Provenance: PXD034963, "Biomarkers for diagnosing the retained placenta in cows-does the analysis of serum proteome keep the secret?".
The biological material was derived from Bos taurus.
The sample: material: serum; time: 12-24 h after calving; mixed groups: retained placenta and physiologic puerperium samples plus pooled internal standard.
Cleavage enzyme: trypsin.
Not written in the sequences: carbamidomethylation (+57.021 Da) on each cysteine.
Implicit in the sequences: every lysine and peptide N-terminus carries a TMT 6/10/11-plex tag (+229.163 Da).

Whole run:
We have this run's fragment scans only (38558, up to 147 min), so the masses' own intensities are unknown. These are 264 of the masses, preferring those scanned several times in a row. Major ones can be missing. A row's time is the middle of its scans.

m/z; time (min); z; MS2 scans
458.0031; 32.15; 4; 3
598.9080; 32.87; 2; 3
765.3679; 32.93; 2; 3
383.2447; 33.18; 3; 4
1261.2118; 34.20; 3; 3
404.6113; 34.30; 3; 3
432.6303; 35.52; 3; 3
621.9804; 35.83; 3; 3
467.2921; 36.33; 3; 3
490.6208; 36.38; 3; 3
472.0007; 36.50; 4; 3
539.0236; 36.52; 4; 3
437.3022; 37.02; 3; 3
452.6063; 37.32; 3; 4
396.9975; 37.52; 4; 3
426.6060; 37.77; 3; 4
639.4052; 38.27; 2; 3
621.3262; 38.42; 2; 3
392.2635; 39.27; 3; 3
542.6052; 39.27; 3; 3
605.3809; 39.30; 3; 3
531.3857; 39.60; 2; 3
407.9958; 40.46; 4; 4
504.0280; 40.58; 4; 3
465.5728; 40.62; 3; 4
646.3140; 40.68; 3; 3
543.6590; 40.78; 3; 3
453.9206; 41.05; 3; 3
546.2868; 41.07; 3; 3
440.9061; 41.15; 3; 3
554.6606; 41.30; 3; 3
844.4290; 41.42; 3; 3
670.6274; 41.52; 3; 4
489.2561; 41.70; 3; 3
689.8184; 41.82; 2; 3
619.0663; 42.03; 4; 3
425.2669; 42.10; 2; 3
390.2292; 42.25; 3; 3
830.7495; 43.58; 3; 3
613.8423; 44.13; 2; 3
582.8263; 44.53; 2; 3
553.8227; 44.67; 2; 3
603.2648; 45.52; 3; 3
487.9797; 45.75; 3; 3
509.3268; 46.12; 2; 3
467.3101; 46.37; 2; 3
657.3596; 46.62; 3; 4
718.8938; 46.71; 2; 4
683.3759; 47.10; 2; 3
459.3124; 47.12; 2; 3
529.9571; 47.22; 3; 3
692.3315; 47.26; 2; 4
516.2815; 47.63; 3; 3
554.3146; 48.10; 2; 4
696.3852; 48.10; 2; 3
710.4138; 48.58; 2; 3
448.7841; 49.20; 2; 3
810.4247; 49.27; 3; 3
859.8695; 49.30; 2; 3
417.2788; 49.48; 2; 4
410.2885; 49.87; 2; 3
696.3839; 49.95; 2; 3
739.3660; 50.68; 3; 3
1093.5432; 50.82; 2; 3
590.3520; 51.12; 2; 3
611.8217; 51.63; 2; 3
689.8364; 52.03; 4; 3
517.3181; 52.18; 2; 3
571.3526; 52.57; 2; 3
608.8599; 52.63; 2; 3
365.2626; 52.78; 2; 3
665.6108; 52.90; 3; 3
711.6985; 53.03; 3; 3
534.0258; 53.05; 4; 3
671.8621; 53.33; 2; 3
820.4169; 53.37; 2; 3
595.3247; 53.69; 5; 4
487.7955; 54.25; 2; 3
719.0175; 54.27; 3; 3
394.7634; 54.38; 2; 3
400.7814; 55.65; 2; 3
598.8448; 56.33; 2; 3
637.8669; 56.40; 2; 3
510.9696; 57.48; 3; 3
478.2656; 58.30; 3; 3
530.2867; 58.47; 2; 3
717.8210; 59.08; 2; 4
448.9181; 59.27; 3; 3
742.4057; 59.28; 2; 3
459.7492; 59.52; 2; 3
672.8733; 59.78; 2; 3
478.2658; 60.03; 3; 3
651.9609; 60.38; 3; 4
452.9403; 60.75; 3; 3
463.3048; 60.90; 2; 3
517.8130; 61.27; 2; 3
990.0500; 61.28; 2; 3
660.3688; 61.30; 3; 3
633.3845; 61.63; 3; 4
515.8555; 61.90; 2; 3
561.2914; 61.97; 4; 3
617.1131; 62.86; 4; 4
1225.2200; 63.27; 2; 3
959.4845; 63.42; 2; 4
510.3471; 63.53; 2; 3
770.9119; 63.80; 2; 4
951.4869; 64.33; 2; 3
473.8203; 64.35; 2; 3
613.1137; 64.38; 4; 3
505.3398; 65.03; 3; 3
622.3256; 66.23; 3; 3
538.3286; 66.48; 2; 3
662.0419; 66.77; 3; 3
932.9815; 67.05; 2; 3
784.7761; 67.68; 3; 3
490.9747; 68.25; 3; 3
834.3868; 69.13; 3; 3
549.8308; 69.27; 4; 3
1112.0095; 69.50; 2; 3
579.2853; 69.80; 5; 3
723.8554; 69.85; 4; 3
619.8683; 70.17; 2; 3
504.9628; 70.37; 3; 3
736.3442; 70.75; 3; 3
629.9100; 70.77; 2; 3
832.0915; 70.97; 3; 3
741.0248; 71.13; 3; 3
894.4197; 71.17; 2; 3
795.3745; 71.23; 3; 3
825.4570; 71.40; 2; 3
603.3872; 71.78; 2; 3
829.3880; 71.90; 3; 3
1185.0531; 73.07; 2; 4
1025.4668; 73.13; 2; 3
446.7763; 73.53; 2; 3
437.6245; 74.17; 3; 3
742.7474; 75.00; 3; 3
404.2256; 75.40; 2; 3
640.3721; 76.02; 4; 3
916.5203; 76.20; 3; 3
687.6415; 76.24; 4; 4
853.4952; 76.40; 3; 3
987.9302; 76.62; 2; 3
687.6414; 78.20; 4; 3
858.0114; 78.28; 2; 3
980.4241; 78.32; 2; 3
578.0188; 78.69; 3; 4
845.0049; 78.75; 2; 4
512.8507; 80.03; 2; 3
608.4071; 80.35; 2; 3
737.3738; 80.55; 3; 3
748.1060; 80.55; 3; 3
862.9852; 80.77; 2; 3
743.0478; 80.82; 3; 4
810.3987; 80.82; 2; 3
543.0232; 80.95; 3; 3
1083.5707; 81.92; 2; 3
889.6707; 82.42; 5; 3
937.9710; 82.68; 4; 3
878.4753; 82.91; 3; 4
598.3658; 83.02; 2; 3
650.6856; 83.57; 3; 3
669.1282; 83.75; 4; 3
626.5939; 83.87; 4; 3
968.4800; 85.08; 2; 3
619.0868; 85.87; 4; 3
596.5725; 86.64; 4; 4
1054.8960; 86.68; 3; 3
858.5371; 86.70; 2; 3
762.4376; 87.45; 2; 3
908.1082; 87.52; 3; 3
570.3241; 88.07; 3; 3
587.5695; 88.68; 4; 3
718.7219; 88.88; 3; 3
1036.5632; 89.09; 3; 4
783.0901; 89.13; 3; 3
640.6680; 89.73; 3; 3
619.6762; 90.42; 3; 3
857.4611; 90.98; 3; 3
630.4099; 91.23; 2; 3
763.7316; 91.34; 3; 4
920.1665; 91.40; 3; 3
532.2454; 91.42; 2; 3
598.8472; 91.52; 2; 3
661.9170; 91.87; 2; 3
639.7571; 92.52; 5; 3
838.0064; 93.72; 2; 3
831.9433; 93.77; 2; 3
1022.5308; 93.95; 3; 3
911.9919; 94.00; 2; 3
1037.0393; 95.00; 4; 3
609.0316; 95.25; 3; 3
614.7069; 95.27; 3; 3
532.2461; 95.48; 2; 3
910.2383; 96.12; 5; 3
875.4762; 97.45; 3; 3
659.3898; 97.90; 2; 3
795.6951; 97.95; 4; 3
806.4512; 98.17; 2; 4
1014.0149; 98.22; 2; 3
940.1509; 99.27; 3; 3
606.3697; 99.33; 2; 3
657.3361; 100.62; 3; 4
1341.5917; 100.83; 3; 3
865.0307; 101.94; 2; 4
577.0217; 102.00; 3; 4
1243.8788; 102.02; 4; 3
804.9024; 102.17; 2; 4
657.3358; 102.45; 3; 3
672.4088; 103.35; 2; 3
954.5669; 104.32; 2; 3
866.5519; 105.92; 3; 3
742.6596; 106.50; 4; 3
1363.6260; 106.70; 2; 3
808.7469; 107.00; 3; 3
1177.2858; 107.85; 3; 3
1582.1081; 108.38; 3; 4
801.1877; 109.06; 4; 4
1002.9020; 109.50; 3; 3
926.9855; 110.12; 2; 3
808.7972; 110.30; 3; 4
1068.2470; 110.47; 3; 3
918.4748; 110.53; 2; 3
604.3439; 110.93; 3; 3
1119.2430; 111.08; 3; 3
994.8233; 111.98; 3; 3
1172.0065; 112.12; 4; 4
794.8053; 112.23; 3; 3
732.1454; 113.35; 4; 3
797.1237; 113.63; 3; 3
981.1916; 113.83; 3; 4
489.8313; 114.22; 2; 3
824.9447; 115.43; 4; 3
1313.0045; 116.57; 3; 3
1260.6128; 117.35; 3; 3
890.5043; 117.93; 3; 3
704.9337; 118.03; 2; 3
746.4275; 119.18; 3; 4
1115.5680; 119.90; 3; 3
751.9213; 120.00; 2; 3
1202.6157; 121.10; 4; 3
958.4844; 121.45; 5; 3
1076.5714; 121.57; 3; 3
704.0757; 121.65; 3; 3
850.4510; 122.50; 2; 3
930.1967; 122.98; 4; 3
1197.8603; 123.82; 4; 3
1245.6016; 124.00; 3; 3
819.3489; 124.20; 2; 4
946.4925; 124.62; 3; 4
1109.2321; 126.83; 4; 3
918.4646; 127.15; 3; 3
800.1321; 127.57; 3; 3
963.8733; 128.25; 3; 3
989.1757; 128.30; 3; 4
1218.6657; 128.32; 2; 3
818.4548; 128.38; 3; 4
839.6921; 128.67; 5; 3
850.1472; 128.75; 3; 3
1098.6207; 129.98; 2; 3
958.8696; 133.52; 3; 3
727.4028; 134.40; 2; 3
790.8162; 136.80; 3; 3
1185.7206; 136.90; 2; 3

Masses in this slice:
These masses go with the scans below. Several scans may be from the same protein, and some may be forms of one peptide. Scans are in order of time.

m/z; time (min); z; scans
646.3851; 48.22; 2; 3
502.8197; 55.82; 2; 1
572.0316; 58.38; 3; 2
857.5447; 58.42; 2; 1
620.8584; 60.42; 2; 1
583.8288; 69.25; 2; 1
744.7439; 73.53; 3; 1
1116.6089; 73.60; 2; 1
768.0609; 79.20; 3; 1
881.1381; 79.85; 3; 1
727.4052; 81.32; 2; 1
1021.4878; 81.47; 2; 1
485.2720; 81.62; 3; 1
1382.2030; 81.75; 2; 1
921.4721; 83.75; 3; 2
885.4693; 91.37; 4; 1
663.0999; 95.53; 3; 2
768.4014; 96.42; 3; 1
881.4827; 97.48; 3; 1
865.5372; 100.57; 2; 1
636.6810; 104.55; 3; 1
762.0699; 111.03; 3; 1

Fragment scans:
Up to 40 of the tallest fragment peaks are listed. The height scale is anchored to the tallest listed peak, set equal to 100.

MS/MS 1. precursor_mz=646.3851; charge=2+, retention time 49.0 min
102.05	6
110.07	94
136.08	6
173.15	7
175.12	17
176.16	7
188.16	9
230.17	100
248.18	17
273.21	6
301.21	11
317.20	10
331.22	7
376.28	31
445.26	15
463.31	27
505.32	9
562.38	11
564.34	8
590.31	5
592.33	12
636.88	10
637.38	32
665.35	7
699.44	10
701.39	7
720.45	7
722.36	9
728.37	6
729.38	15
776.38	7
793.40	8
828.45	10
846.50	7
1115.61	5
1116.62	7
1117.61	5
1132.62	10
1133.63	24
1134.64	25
Peak labels: [(230.17, "cleaved tag"), (110.07, "imm. H"), (637.38, "precursor-NH3++"), (376.28, "y1"), (463.31, "y2"), (729.38, "b4"), (445.26, "b2"), (592.33, "b3"), (562.38, "y3"), (699.44, "y4"), (828.45, "b5"), (636.88, "precursor-H2O++"), (317.20, "b1"), (564.34, "a3"), (701.39, "a4"), (846.50, "y5")]
Peptide: SQFHVSK selected as M+1, probability 0.99
Source protein: Serpin A3-8 (SERPINA3-8, A6QPQ2)

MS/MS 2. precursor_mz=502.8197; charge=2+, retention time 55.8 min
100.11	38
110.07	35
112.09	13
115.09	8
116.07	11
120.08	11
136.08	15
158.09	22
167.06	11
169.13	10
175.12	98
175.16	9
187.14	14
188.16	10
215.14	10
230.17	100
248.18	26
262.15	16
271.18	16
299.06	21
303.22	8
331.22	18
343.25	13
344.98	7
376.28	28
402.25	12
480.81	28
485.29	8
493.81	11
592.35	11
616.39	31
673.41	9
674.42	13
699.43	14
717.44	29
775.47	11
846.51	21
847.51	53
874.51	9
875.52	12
Peak labels: [(230.17, "cleaved tag"), (175.12, "y1"), (616.39, "b4"), (717.44, "b5"), (158.09, "y1-NH3"), (331.22, "b1"), (271.18, "y2-NH3"), (699.43, "b5-H2O"), (674.42, "y6"), (112.09, "imm. R-NH3"), (402.25, "b2"), (493.81, "precursor-H2O++"), (303.22, "a1"), (485.29, "b3-H2O")]
Peptide: TATLTIR, probability 0.98
Source protein: Ig-like domain-containing protein (A0ABI0P7L9)

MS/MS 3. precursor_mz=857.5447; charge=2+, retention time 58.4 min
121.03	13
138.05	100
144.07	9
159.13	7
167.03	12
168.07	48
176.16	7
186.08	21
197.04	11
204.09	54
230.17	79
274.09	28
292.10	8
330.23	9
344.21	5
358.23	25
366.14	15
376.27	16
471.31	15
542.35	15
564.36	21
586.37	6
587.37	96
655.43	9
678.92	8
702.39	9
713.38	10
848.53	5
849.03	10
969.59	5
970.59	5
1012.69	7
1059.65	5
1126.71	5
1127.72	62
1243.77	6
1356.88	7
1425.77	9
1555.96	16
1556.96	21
Peak labels: [(587.37, "y3"), (230.17, "cleaved tag"), (1127.72, "b6"), (358.23, "b1"), (564.36, "b6++"), (376.27, "y1"), (471.31, "b2"), (542.35, "b3"), (849.03, "precursor-NH3++"), (655.43, "b4"), (702.39, "y4"), (330.23, "a1"), (1012.69, "b5"), (586.37, "LKD internal"), (1243.77, "y7"), (848.53, "precursor-H2O++"), (1059.65, "y5")]
Peptide: QLALKDPNK, probability 0.99
Source protein: Serpin A3-4 (SERPINA3-4, A2I7N0) (or a close relative)

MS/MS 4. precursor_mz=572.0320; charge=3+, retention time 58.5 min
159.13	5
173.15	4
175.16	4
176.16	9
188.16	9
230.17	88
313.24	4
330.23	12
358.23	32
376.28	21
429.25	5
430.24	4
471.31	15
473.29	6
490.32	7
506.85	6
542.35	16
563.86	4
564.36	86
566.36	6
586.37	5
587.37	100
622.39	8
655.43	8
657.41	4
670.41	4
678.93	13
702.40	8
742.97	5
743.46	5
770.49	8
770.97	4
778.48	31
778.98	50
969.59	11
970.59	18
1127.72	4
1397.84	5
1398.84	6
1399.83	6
Same neutral mass as scan 3, at another charge and at about the same time. Recurring here: that scan's b2, b3, b4, b6, b6++, y1, y3 and y4.
Peak labels: [(587.37, "y3"), (230.17, "cleaved tag"), (564.36, "b6++"), (358.23, "b1"), (376.28, "y1"), (542.35, "b3"), (471.31, "b2"), (678.93, "y8++"), (330.23, "a1"), (702.40, "y4"), (622.39, "y7++"), (655.43, "b4"), (490.32, "y2"), (566.36, "precursor-NH3+++"), (506.85, "b5++"), (473.29, "y2-NH3"), (657.41, "ALKD internal"), (1127.72, "b6")]
Peptide: QLALKDPNK, probability 0.99
Source protein: Serpin A3-4 (SERPINA3-4, A2I7N0) (or a close relative)

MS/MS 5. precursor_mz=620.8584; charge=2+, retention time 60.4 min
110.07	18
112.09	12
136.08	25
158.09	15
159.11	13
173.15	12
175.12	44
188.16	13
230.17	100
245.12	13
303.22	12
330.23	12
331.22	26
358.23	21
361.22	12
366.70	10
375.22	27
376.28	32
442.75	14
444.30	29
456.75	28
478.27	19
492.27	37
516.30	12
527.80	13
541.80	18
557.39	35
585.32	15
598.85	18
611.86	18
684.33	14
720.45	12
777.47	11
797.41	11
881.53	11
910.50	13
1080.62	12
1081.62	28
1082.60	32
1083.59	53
Peak labels: [(230.17, "cleaved tag"), (175.12, "y1"), (557.39, "b3"), (444.30, "b2"), (331.22, "b1"), (136.08, "imm. Y"), (611.86, "precursor-H2O++"), (158.09, "y1-NH3"), (684.33, "y6"), (245.12, "y2-NH3"), (910.50, "y8"), (112.09, "imm. R-NH3"), (720.45, "b4"), (303.22, "a1"), (797.41, "y7"), (777.47, "b5")]
Peptide: TLIYGTTSR, probability 0.75

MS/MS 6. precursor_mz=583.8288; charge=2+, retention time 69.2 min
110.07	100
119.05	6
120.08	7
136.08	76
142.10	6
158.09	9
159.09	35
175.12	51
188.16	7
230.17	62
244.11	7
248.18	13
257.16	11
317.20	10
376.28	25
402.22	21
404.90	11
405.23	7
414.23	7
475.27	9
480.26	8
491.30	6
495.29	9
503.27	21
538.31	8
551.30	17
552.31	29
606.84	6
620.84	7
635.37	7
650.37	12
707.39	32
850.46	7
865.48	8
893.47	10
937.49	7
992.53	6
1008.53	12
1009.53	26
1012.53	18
Peak labels: [(136.08, "imm. Y"), (230.17, "cleaved tag"), (175.12, "y1"), (159.09, "imm. W"), (707.39, "b5"), (551.30, "b3"), (650.37, "b4"), (257.16, "y2-NH3"), (893.47, "b6"), (317.20, "b1"), (158.09, "y1-NH3"), (865.48, "a6"), (480.26, "b2"), (850.46, "y7"), (992.53, "b7")]
Peptide: SYAVGWVR, probability 0.99
Source protein: Ig-like domain-containing protein (A0ABI0NJN8)

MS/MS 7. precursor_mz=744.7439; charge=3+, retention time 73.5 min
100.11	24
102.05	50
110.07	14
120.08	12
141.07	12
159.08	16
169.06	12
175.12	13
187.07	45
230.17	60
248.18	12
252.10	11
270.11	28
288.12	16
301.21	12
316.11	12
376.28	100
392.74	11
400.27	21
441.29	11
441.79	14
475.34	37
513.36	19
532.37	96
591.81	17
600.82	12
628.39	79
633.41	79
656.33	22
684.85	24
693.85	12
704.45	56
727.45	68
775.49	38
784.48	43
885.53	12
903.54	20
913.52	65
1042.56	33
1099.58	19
Peak labels: [(376.28, "y1"), (532.37, "y3"), (628.39, "b4"), (633.41, "y4"), (727.45, "b5"), (913.52, "b7"), (230.17, "cleaved tag"), (704.45, "y5"), (102.05, "imm. E"), (187.07, "GE internal"), (784.48, "b6"), (775.49, "y6"), (475.34, "y2"), (1042.56, "b8"), (270.11, "EGT-H2O internal"), (400.27, "b2"), (903.54, "y8"), (1099.58, "b9"), (513.36, "b3"), (288.12, "EGT internal"), (159.08, "GT internal"), (141.07, "GT-H2O internal"), (885.53, "y8-H2O"), (316.11, "GEE internal"), (301.21, "b1"), (169.06, "GE-H2O internal")]
Peptide: AVLDVGEEGTEGAAATGVK, probability 0.99
Source protein: Serpin A3-8 (SERPINA3-8, A6QPQ2)

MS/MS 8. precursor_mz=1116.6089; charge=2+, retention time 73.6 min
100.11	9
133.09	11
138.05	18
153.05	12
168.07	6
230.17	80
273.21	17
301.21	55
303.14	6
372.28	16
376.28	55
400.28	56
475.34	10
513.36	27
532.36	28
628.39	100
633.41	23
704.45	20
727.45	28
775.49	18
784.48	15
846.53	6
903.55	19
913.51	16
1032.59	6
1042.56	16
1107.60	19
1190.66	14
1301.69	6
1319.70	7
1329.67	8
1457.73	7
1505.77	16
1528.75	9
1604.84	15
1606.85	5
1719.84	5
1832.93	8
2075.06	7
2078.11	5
The same neutral mass as scan 7, in a different charge state and at about the same time. Recurring here: that scan's b8, y1, y2, y3, y4, y5, y6 and y8.
Peak labels: [(628.39, "b4"), (230.17, "cleaved tag"), (400.28, "b2"), (301.21, "b1"), (376.28, "y1"), (727.45, "b5"), (532.36, "y3"), (513.36, "b3"), (633.41, "y4"), (704.45, "y5"), (903.55, "y8"), (1107.60, "precursor-H2O++"), (775.49, "y6"), (273.21, "a1"), (1505.77, "y14"), (372.28, "a2"), (1042.56, "b8"), (913.51, "b7"), (1604.84, "y15"), (784.48, "b6"), (1190.66, "y11"), (475.34, "y2"), (1528.75, "b14"), (1832.93, "y17"), (1329.67, "b11"), (1457.73, "b13"), (1319.70, "y12"), (1301.69, "y12-H2O"), (846.53, "y7"), (1032.59, "y9"), (1719.84, "y16")]
Peptide: AVLDVGEEGTEGAAATGVK, probability 0.99
Source protein: Serpin A3-8 (SERPINA3-8, A6QPQ2)

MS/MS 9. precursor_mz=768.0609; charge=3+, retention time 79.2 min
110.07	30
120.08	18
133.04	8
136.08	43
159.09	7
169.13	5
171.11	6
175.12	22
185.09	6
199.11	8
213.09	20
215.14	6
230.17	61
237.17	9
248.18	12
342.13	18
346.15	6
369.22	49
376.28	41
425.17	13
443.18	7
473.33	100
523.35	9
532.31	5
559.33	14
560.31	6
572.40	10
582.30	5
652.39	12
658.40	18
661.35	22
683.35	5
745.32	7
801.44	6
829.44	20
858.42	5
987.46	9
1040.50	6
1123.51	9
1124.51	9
Peak labels: [(230.17, "cleaved tag"), (136.08, "imm. Y"), (175.12, "y1"), (120.08, "imm. F"), (658.40, "b4"), (559.33, "b3"), (683.35, "y5"), (582.30, "y4")]
Peptide: TVEVPM[Oxidation]MSIGDLVTPYFR selected as M+2, probability 0.30; TVEVPMM[Oxidation]SIGDLVTPYFR selected as M+2, probability 0.20
These differ only in where the modification sits.
Source protein: Serpin A3-8 (SERPINA3-8, A6QPQ2), if the peptide is right

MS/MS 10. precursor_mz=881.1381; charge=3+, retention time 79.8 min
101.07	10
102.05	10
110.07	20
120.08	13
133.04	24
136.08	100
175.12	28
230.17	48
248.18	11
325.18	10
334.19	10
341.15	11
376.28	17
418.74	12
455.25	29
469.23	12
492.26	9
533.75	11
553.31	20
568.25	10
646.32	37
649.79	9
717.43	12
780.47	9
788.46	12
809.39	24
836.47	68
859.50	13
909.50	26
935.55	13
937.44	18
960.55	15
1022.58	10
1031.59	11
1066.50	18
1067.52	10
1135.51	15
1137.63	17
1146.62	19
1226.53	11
Peak labels: [(230.17, "cleaved tag"), (455.25, "b6++"), (175.12, "y1"), (909.50, "b6"), (110.07, "imm. H"), (553.31, "b8-H2O++"), (1146.62, "y12"), (960.55, "y10"), (859.50, "y9"), (788.46, "y8"), (717.43, "y7"), (1031.59, "y11"), (325.18, "b4-H2O++"), (101.07, "imm. Q"), (334.19, "b4++"), (102.05, "imm. E"), (1022.58, "b7"), (780.47, "b5")]
Peptide: HQATLELTESGVDATAASVVSVAR, probability 0.90
Source protein: Factor XIIa inhibitor (P50448)
Probably mixed in: SVDDYQECYLAMVPSHAVVAR, 3+, precursor 880.43. Ions: b4 646.32, b5 809.39, y8 836.47, y9 935.55, b6 937.44, y11 1137.63, b8 1226.53

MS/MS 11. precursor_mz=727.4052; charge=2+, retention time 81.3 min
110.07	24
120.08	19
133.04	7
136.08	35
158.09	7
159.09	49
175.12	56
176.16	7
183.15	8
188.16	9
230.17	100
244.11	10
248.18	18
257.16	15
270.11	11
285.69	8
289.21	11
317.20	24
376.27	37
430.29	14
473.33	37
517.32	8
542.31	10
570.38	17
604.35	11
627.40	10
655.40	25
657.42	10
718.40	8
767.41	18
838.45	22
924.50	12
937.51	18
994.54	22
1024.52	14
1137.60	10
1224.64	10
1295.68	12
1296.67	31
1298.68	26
Against scan 6, the neutral mass is about 287.15 Da heavier. Shared peaks include that scan's b1 and y1. Moved by the same mass: that scan's b2 to 767.41 (b5 here), b3 to 838.45 (b6 here), b5 to 994.54 (b8 here), y7 to 1137.60 (y10 here).
Peak labels: [(230.17, "cleaved tag"), (175.12, "y1"), (159.09, "imm. W"), (136.08, "imm. Y"), (317.20, "b1"), (838.45, "b6"), (994.54, "b8"), (767.41, "b5"), (257.16, "y2-NH3"), (1024.52, "y9"), (430.29, "b2"), (289.21, "a1"), (604.35, "b4"), (1137.60, "y10"), (244.11, "GW internal"), (718.40, "precursor-H2O++"), (517.32, "b3"), (158.09, "y1-NH3")]
Peptide: SLSSYAVGWVR, probability 0.99
Source protein: Ig-like domain-containing protein (A0ABI0NJN8)

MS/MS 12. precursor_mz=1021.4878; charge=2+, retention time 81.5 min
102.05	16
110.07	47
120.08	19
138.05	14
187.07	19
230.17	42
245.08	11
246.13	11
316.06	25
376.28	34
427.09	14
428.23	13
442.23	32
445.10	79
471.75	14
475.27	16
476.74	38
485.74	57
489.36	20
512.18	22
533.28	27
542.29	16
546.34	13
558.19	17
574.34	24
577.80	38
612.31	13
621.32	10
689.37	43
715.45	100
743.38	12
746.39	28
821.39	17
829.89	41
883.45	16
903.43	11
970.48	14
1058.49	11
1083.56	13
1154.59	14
Peak labels: [(110.07, "imm. H"), (689.37, "b5"), (230.17, "cleaved tag"), (829.89, "b15++"), (577.80, "b10++"), (746.39, "b6"), (533.28, "b9-H2O++"), (574.34, "b4"), (120.08, "imm. F"), (821.39, "b15-NH3++"), (883.45, "b7"), (542.29, "b9++"), (475.27, "b3"), (1154.59, "b10"), (970.48, "b8"), (546.34, "a4"), (612.31, "b11-H2O++"), (1083.56, "b9"), (903.43, "b16++"), (621.32, "b11++")]
Peptide: GTSVDGHSLASSNTDFAF, probability 0.99
Source protein: Serpin A3-8 (SERPINA3-8, A6QPQ2)

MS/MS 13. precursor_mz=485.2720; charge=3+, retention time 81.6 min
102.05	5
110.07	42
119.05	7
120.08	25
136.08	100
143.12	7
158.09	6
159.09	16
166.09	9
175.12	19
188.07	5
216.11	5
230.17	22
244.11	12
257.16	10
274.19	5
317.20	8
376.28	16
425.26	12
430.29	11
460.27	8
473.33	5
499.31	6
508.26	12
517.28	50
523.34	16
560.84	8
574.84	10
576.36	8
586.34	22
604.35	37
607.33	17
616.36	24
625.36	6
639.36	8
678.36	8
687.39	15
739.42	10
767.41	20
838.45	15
Same neutral mass as scan 11, at another charge and at about the same time. The peaks in common include that scan's b1, b2, b4, b5, b6 and y1.
Peak labels: [(136.08, "imm. Y"), (517.28, "y4"), (604.35, "b4"), (616.36, "y5"), (230.17, "cleaved tag"), (586.34, "b4-H2O"), (767.41, "b5"), (175.12, "y1"), (159.09, "imm. W"), (838.45, "b6"), (687.39, "y6"), (244.11, "GW internal"), (430.29, "b2"), (739.42, "a5"), (257.16, "y2-NH3"), (317.20, "b1"), (576.36, "a4"), (460.27, "y3"), (499.31, "b3-H2O"), (158.09, "y1-NH3"), (274.19, "y2"), (216.11, "GW-CO internal")]
Peptide: SLSSYAVGWVR, probability 0.99
Source protein: Ig-like domain-containing protein (A0ABI0NJN8)

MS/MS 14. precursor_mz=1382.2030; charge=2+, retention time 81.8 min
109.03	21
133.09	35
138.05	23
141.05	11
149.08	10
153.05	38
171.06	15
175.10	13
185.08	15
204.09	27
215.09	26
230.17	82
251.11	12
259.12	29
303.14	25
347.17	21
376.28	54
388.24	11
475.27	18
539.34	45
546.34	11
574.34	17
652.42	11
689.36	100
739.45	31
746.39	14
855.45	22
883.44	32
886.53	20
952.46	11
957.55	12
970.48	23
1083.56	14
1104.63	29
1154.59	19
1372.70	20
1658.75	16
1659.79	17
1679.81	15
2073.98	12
Peak labels: [(689.36, "b5"), (230.17, "cleaved tag"), (376.28, "y1"), (539.34, "y2"), (883.44, "b7"), (739.45, "y4"), (1104.63, "y7"), (970.48, "b8"), (855.45, "a7"), (886.53, "y5"), (1372.70, "precursor-H2O++"), (1154.59, "b10"), (475.27, "b3"), (574.34, "b4"), (1083.56, "b9"), (746.39, "b6"), (957.55, "y6"), (546.34, "a4"), (952.46, "b8-H2O"), (652.42, "y3"), (388.24, "b2")]
Peptide: GTSVDGHSLASSNTDFAFSLYK selected as M+1, probability 0.95
Source protein: Serpin A3-8 (SERPINA3-8, A6QPQ2)

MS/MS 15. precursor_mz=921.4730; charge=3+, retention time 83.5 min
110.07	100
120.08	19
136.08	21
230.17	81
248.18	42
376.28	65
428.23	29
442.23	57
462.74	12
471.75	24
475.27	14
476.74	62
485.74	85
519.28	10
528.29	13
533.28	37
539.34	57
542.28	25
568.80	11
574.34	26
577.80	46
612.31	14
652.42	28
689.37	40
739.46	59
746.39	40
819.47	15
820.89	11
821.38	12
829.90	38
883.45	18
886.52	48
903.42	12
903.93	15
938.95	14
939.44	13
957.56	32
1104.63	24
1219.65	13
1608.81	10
Relative to scan 12, the neutral mass is about 720.44 Da heavier. Shared peaks include that scan's b3, b4, b5, b6, b7, b9++, b10++ and b15++.
Peak labels: [(110.07, "imm. H"), (485.74, "b8++"), (230.17, "cleaved tag"), (376.28, "y1"), (476.74, "b8-H2O++"), (739.46, "y4"), (539.34, "y2"), (442.23, "b7++"), (886.52, "y5"), (577.80, "b10++"), (689.37, "b5"), (746.39, "b6"), (829.90, "b15++"), (533.28, "b9-H2O++"), (957.56, "y6"), (652.42, "y3"), (574.34, "b4"), (542.28, "b9++"), (1104.63, "y7"), (136.08, "imm. Y"), (120.08, "imm. F"), (883.45, "b7"), (475.27, "b3"), (612.31, "b11-H2O++"), (938.95, "b17++"), (1219.65, "y8"), (821.38, "b15-NH3++"), (568.80, "b10-H2O++"), (820.89, "b15-H2O++"), (1608.81, "y12")]
Peptide: GTSVDGHSLASSNTDFAFSLYK, probability 0.99
Source protein: Serpin A3-8 (SERPINA3-8, A6QPQ2)

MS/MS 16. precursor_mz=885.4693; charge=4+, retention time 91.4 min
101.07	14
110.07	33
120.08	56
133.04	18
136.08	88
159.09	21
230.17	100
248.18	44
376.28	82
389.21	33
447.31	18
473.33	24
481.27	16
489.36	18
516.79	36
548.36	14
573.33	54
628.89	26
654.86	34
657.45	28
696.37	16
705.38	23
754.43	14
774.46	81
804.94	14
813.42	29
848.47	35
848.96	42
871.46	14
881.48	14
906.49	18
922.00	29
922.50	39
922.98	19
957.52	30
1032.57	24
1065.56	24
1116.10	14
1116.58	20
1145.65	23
Peak labels: [(230.17, "cleaved tag"), (136.08, "imm. Y"), (376.28, "y1"), (774.46, "y5"), (120.08, "imm. F"), (573.33, "b8++"), (848.96, "b13++"), (922.50, "y12++ isotope"), (516.79, "b7++"), (848.47, "y11++"), (654.86, "b9++"), (389.21, "b4++"), (957.52, "y13++"), (813.42, "b12++"), (922.00, "y12++"), (1032.57, "b7"), (1065.56, "y15++"), (1145.65, "b8"), (705.38, "b10++"), (447.31, "y2"), (481.27, "b6++"), (696.37, "b10-H2O++"), (754.43, "y9++"), (1116.10, "y16++"), (548.36, "y3"), (804.94, "y10++"), (871.46, "y6-H2O")]
Peptide: FREDALALYTSEAFSTNFKDPETAK, probability 0.99
Source protein: Serpin A3-8 (SERPINA3-8, A6QPQ2)

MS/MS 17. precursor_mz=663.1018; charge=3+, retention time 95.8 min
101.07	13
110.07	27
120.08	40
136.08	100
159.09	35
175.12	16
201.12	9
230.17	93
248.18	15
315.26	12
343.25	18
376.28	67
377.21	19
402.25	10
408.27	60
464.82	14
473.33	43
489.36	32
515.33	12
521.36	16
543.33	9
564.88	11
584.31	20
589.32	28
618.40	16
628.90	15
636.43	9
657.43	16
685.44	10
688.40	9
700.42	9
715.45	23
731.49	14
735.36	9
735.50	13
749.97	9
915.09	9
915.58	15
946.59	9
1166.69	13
Peak labels: [(230.17, "cleaved tag"), (376.28, "y1"), (408.27, "b3++"), (489.36, "y2"), (343.25, "b1"), (618.40, "y3"), (521.36, "b5++"), (657.43, "precursor-NH3+++"), (628.90, "b7++"), (464.82, "b4++"), (731.49, "y4"), (101.07, "imm. Q"), (315.26, "a1"), (564.88, "b6++"), (685.44, "b8++"), (749.97, "b9++")]
Peptide: LKDILSQLEIK, probability 0.90
Source protein: Serpin A3-8 (SERPINA3-8, A6QPQ2)

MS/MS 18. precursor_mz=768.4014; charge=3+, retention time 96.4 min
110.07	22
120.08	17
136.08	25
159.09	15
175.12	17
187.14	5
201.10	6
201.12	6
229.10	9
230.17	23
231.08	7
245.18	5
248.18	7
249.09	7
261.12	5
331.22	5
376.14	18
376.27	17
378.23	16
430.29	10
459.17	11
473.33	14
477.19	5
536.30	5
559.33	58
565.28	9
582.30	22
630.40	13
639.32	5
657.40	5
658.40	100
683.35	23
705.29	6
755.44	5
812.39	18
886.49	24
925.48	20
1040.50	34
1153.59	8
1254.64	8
Peak labels: [(658.40, "b4"), (559.33, "b3"), (136.08, "imm. Y"), (886.49, "b6"), (683.35, "y5"), (230.17, "cleaved tag"), (582.30, "y4"), (376.14, "PMM[Oxidation] internal"), (120.08, "imm. F"), (175.12, "y1"), (630.40, "a4"), (430.29, "b2"), (229.10, "PM internal"), (565.28, "y4-NH3"), (201.10, "PM-CO internal"), (201.12, "SI internal"), (261.12, "PY internal"), (331.22, "b1"), (755.44, "b5")]
Peptide: TVEVPMM[Oxidation]SIGDLVTPYFR selected as M+3, probability 0.95
Source protein: Serpin A3-8 (SERPINA3-8, A6QPQ2)

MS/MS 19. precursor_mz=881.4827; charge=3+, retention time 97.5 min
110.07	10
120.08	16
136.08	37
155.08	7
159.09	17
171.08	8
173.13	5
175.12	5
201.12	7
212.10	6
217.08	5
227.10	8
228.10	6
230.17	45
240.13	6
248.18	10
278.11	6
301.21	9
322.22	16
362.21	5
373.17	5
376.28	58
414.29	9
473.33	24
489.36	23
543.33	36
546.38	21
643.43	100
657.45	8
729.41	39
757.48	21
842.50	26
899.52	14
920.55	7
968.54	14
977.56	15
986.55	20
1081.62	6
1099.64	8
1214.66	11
Peak labels: [(376.28, "y1"), (230.17, "cleaved tag"), (729.41, "b4"), (136.08, "imm. Y"), (543.33, "b3"), (842.50, "b5"), (489.36, "y2"), (159.09, "imm. W"), (899.52, "b6"), (414.29, "b2"), (301.21, "b1"), (657.45, "y4")]
Peptide: ALEWLGGISSGGSTYYNPALK, probability 0.90
Source protein: Ig-like domain-containing protein (A0ABI0NJN8)

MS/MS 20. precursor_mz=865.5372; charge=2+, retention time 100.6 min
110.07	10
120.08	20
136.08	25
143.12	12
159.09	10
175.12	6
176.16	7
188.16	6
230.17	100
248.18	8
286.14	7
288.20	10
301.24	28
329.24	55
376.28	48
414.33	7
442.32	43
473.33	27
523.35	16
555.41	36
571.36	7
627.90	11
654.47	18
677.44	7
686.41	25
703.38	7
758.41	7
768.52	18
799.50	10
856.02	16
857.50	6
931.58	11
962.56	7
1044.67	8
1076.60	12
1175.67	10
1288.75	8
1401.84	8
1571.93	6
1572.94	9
Peak labels: [(230.17, "cleaved tag"), (329.24, "b1"), (376.28, "y1"), (442.32, "b2"), (555.41, "b3"), (301.24, "a1"), (686.41, "y3"), (136.08, "imm. Y"), (120.08, "imm. F"), (654.47, "b4"), (768.52, "b5"), (523.35, "y2"), (1076.60, "y6"), (931.58, "b6"), (1175.67, "y7"), (799.50, "y4"), (1401.84, "y9"), (1288.75, "y8"), (1044.67, "b7"), (962.56, "y5"), (414.33, "a2")]
Peptide: VILVNYIYFK, probability 0.99
Source protein: Serpin A3-8 (SERPINA3-8, A6QPQ2)

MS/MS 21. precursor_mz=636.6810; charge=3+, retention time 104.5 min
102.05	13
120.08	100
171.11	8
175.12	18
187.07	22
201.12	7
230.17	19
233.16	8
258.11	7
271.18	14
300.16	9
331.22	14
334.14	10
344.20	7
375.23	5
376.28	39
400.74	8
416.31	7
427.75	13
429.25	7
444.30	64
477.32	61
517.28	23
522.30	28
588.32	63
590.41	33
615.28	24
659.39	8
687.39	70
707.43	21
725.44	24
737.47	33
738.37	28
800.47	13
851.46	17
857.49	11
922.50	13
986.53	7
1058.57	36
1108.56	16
Peak labels: [(120.08, "imm. F"), (687.39, "b5"), (588.32, "b4"), (738.37, "y6"), (522.30, "y4"), (517.28, "b3"), (187.07, "GE internal"), (230.17, "cleaved tag"), (175.12, "y1"), (851.46, "y7"), (1108.56, "y10"), (102.05, "imm. E"), (800.47, "b6"), (922.50, "y8"), (857.49, "b7"), (300.16, "EAV internal"), (659.39, "a5"), (171.11, "AV internal"), (258.11, "GEA internal"), (201.12, "SL internal"), (986.53, "b8"), (375.23, "y3")]
Peptide: SAEAVLGEALTDFSLR, probability 0.99
Source protein: Factor XIIa inhibitor (P50448)

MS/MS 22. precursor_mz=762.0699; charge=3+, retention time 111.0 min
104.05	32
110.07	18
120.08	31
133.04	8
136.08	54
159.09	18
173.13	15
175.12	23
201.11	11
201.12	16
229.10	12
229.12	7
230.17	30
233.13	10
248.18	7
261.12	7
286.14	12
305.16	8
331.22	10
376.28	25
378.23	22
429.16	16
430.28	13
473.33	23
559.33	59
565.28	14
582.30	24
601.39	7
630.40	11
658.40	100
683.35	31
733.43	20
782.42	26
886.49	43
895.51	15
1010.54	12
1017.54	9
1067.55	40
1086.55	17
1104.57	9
Peak labels: [(658.40, "b4"), (559.33, "b3"), (136.08, "imm. Y"), (886.49, "b6"), (1067.55, "y9"), (104.05, "imm. M"), (683.35, "y5"), (120.08, "imm. F"), (230.17, "cleaved tag"), (782.42, "y6"), (582.30, "y4"), (175.12, "y1"), (1086.55, "b8-H2O"), (201.12, "SI internal"), (173.13, "SI-CO internal"), (895.51, "y7"), (565.28, "y4-NH3"), (430.28, "b2"), (286.14, "IGD internal"), (229.10, "PM internal"), (1010.54, "y8"), (630.40, "a4"), (201.11, "PM-CO internal"), (331.22, "b1"), (233.13, "PY-CO internal"), (1017.54, "b7"), (1104.57, "b8"), (305.16, "y2-NH3"), (261.12, "PY internal"), (229.12, "VE internal")]
Peptide: TVEVPMMSIGDLVTPYFR, probability 0.99
Source protein: Serpin A3-8 (SERPINA3-8, A6QPQ2)

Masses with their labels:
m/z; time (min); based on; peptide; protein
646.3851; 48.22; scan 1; SQFHVSK selected as M+1; SERPINA3-8
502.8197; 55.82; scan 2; TATLTIR; Ig-like domain-containing protein (A0ABI0P7L9)
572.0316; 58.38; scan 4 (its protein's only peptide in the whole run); QLALKDPNK; SERPINA3-4 (or a close relative) (rests on one peptide)
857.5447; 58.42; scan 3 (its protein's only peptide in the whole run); QLALKDPNK; SERPINA3-4 (or a close relative) (rests on one peptide)
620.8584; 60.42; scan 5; TLIYGTTSR (uncertain); -
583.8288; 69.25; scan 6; SYAVGWVR; Ig-like domain-containing protein (A0ABI0NJN8)
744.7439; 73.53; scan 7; AVLDVGEEGTEGAAATGVK; SERPINA3-8
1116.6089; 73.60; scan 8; AVLDVGEEGTEGAAATGVK; SERPINA3-8
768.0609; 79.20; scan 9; TVEVPM[Oxidation]MSIGDLVTPYFR selected as M+2 (only a guess); SERPINA3-8, if the peptide is right
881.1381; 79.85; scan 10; HQATLELTESGVDATAASVVSVAR; Factor XIIa inhibitor (P50448)
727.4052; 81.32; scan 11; SLSSYAVGWVR; Ig-like domain-containing protein (A0ABI0NJN8)
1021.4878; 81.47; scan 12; GTSVDGHSLASSNTDFAF; SERPINA3-8
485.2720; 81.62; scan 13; SLSSYAVGWVR; Ig-like domain-containing protein (A0ABI0NJN8)
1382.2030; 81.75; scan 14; GTSVDGHSLASSNTDFAFSLYK selected as M+1; SERPINA3-8
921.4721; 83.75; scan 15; GTSVDGHSLASSNTDFAFSLYK; SERPINA3-8
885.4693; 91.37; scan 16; FREDALALYTSEAFSTNFKDPETAK; SERPINA3-8
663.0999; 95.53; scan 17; LKDILSQLEIK; SERPINA3-8
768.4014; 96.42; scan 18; TVEVPMM[Oxidation]SIGDLVTPYFR selected as M+3; SERPINA3-8
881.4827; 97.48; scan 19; ALEWLGGISSGGSTYYNPALK; Ig-like domain-containing protein (A0ABI0NJN8)
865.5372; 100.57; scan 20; VILVNYIYFK; SERPINA3-8
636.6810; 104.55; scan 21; SAEAVLGEALTDFSLR; Factor XIIa inhibitor (P50448)
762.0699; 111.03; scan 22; TVEVPMMSIGDLVTPYFR; SERPINA3-8

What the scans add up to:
- Scans 1, 7, 8, 12, 14, 15, 16, 17, 18, 20 and 22: 8 peptides of Serpin A3-8 (SERPINA3-8, A6QPQ2). These scans cover residues 38-59, 150-174, 202-211, 226-232, 235-252, 321-331 and 358-376 of its 418 residues. Scan 9 may belong here too.
- Scans 6, 11, 13 and 19: 3 peptides of Ig-like domain-containing protein (A0ABI0NJN8). These scans cover residues 28-38 and 44-64 of its 110 residues.
- Scans 10 and 21: 2 peptides of Factor XIIa inhibitor (P50448). These scans cover residues 111-126 and 411-434 of its 468 residues.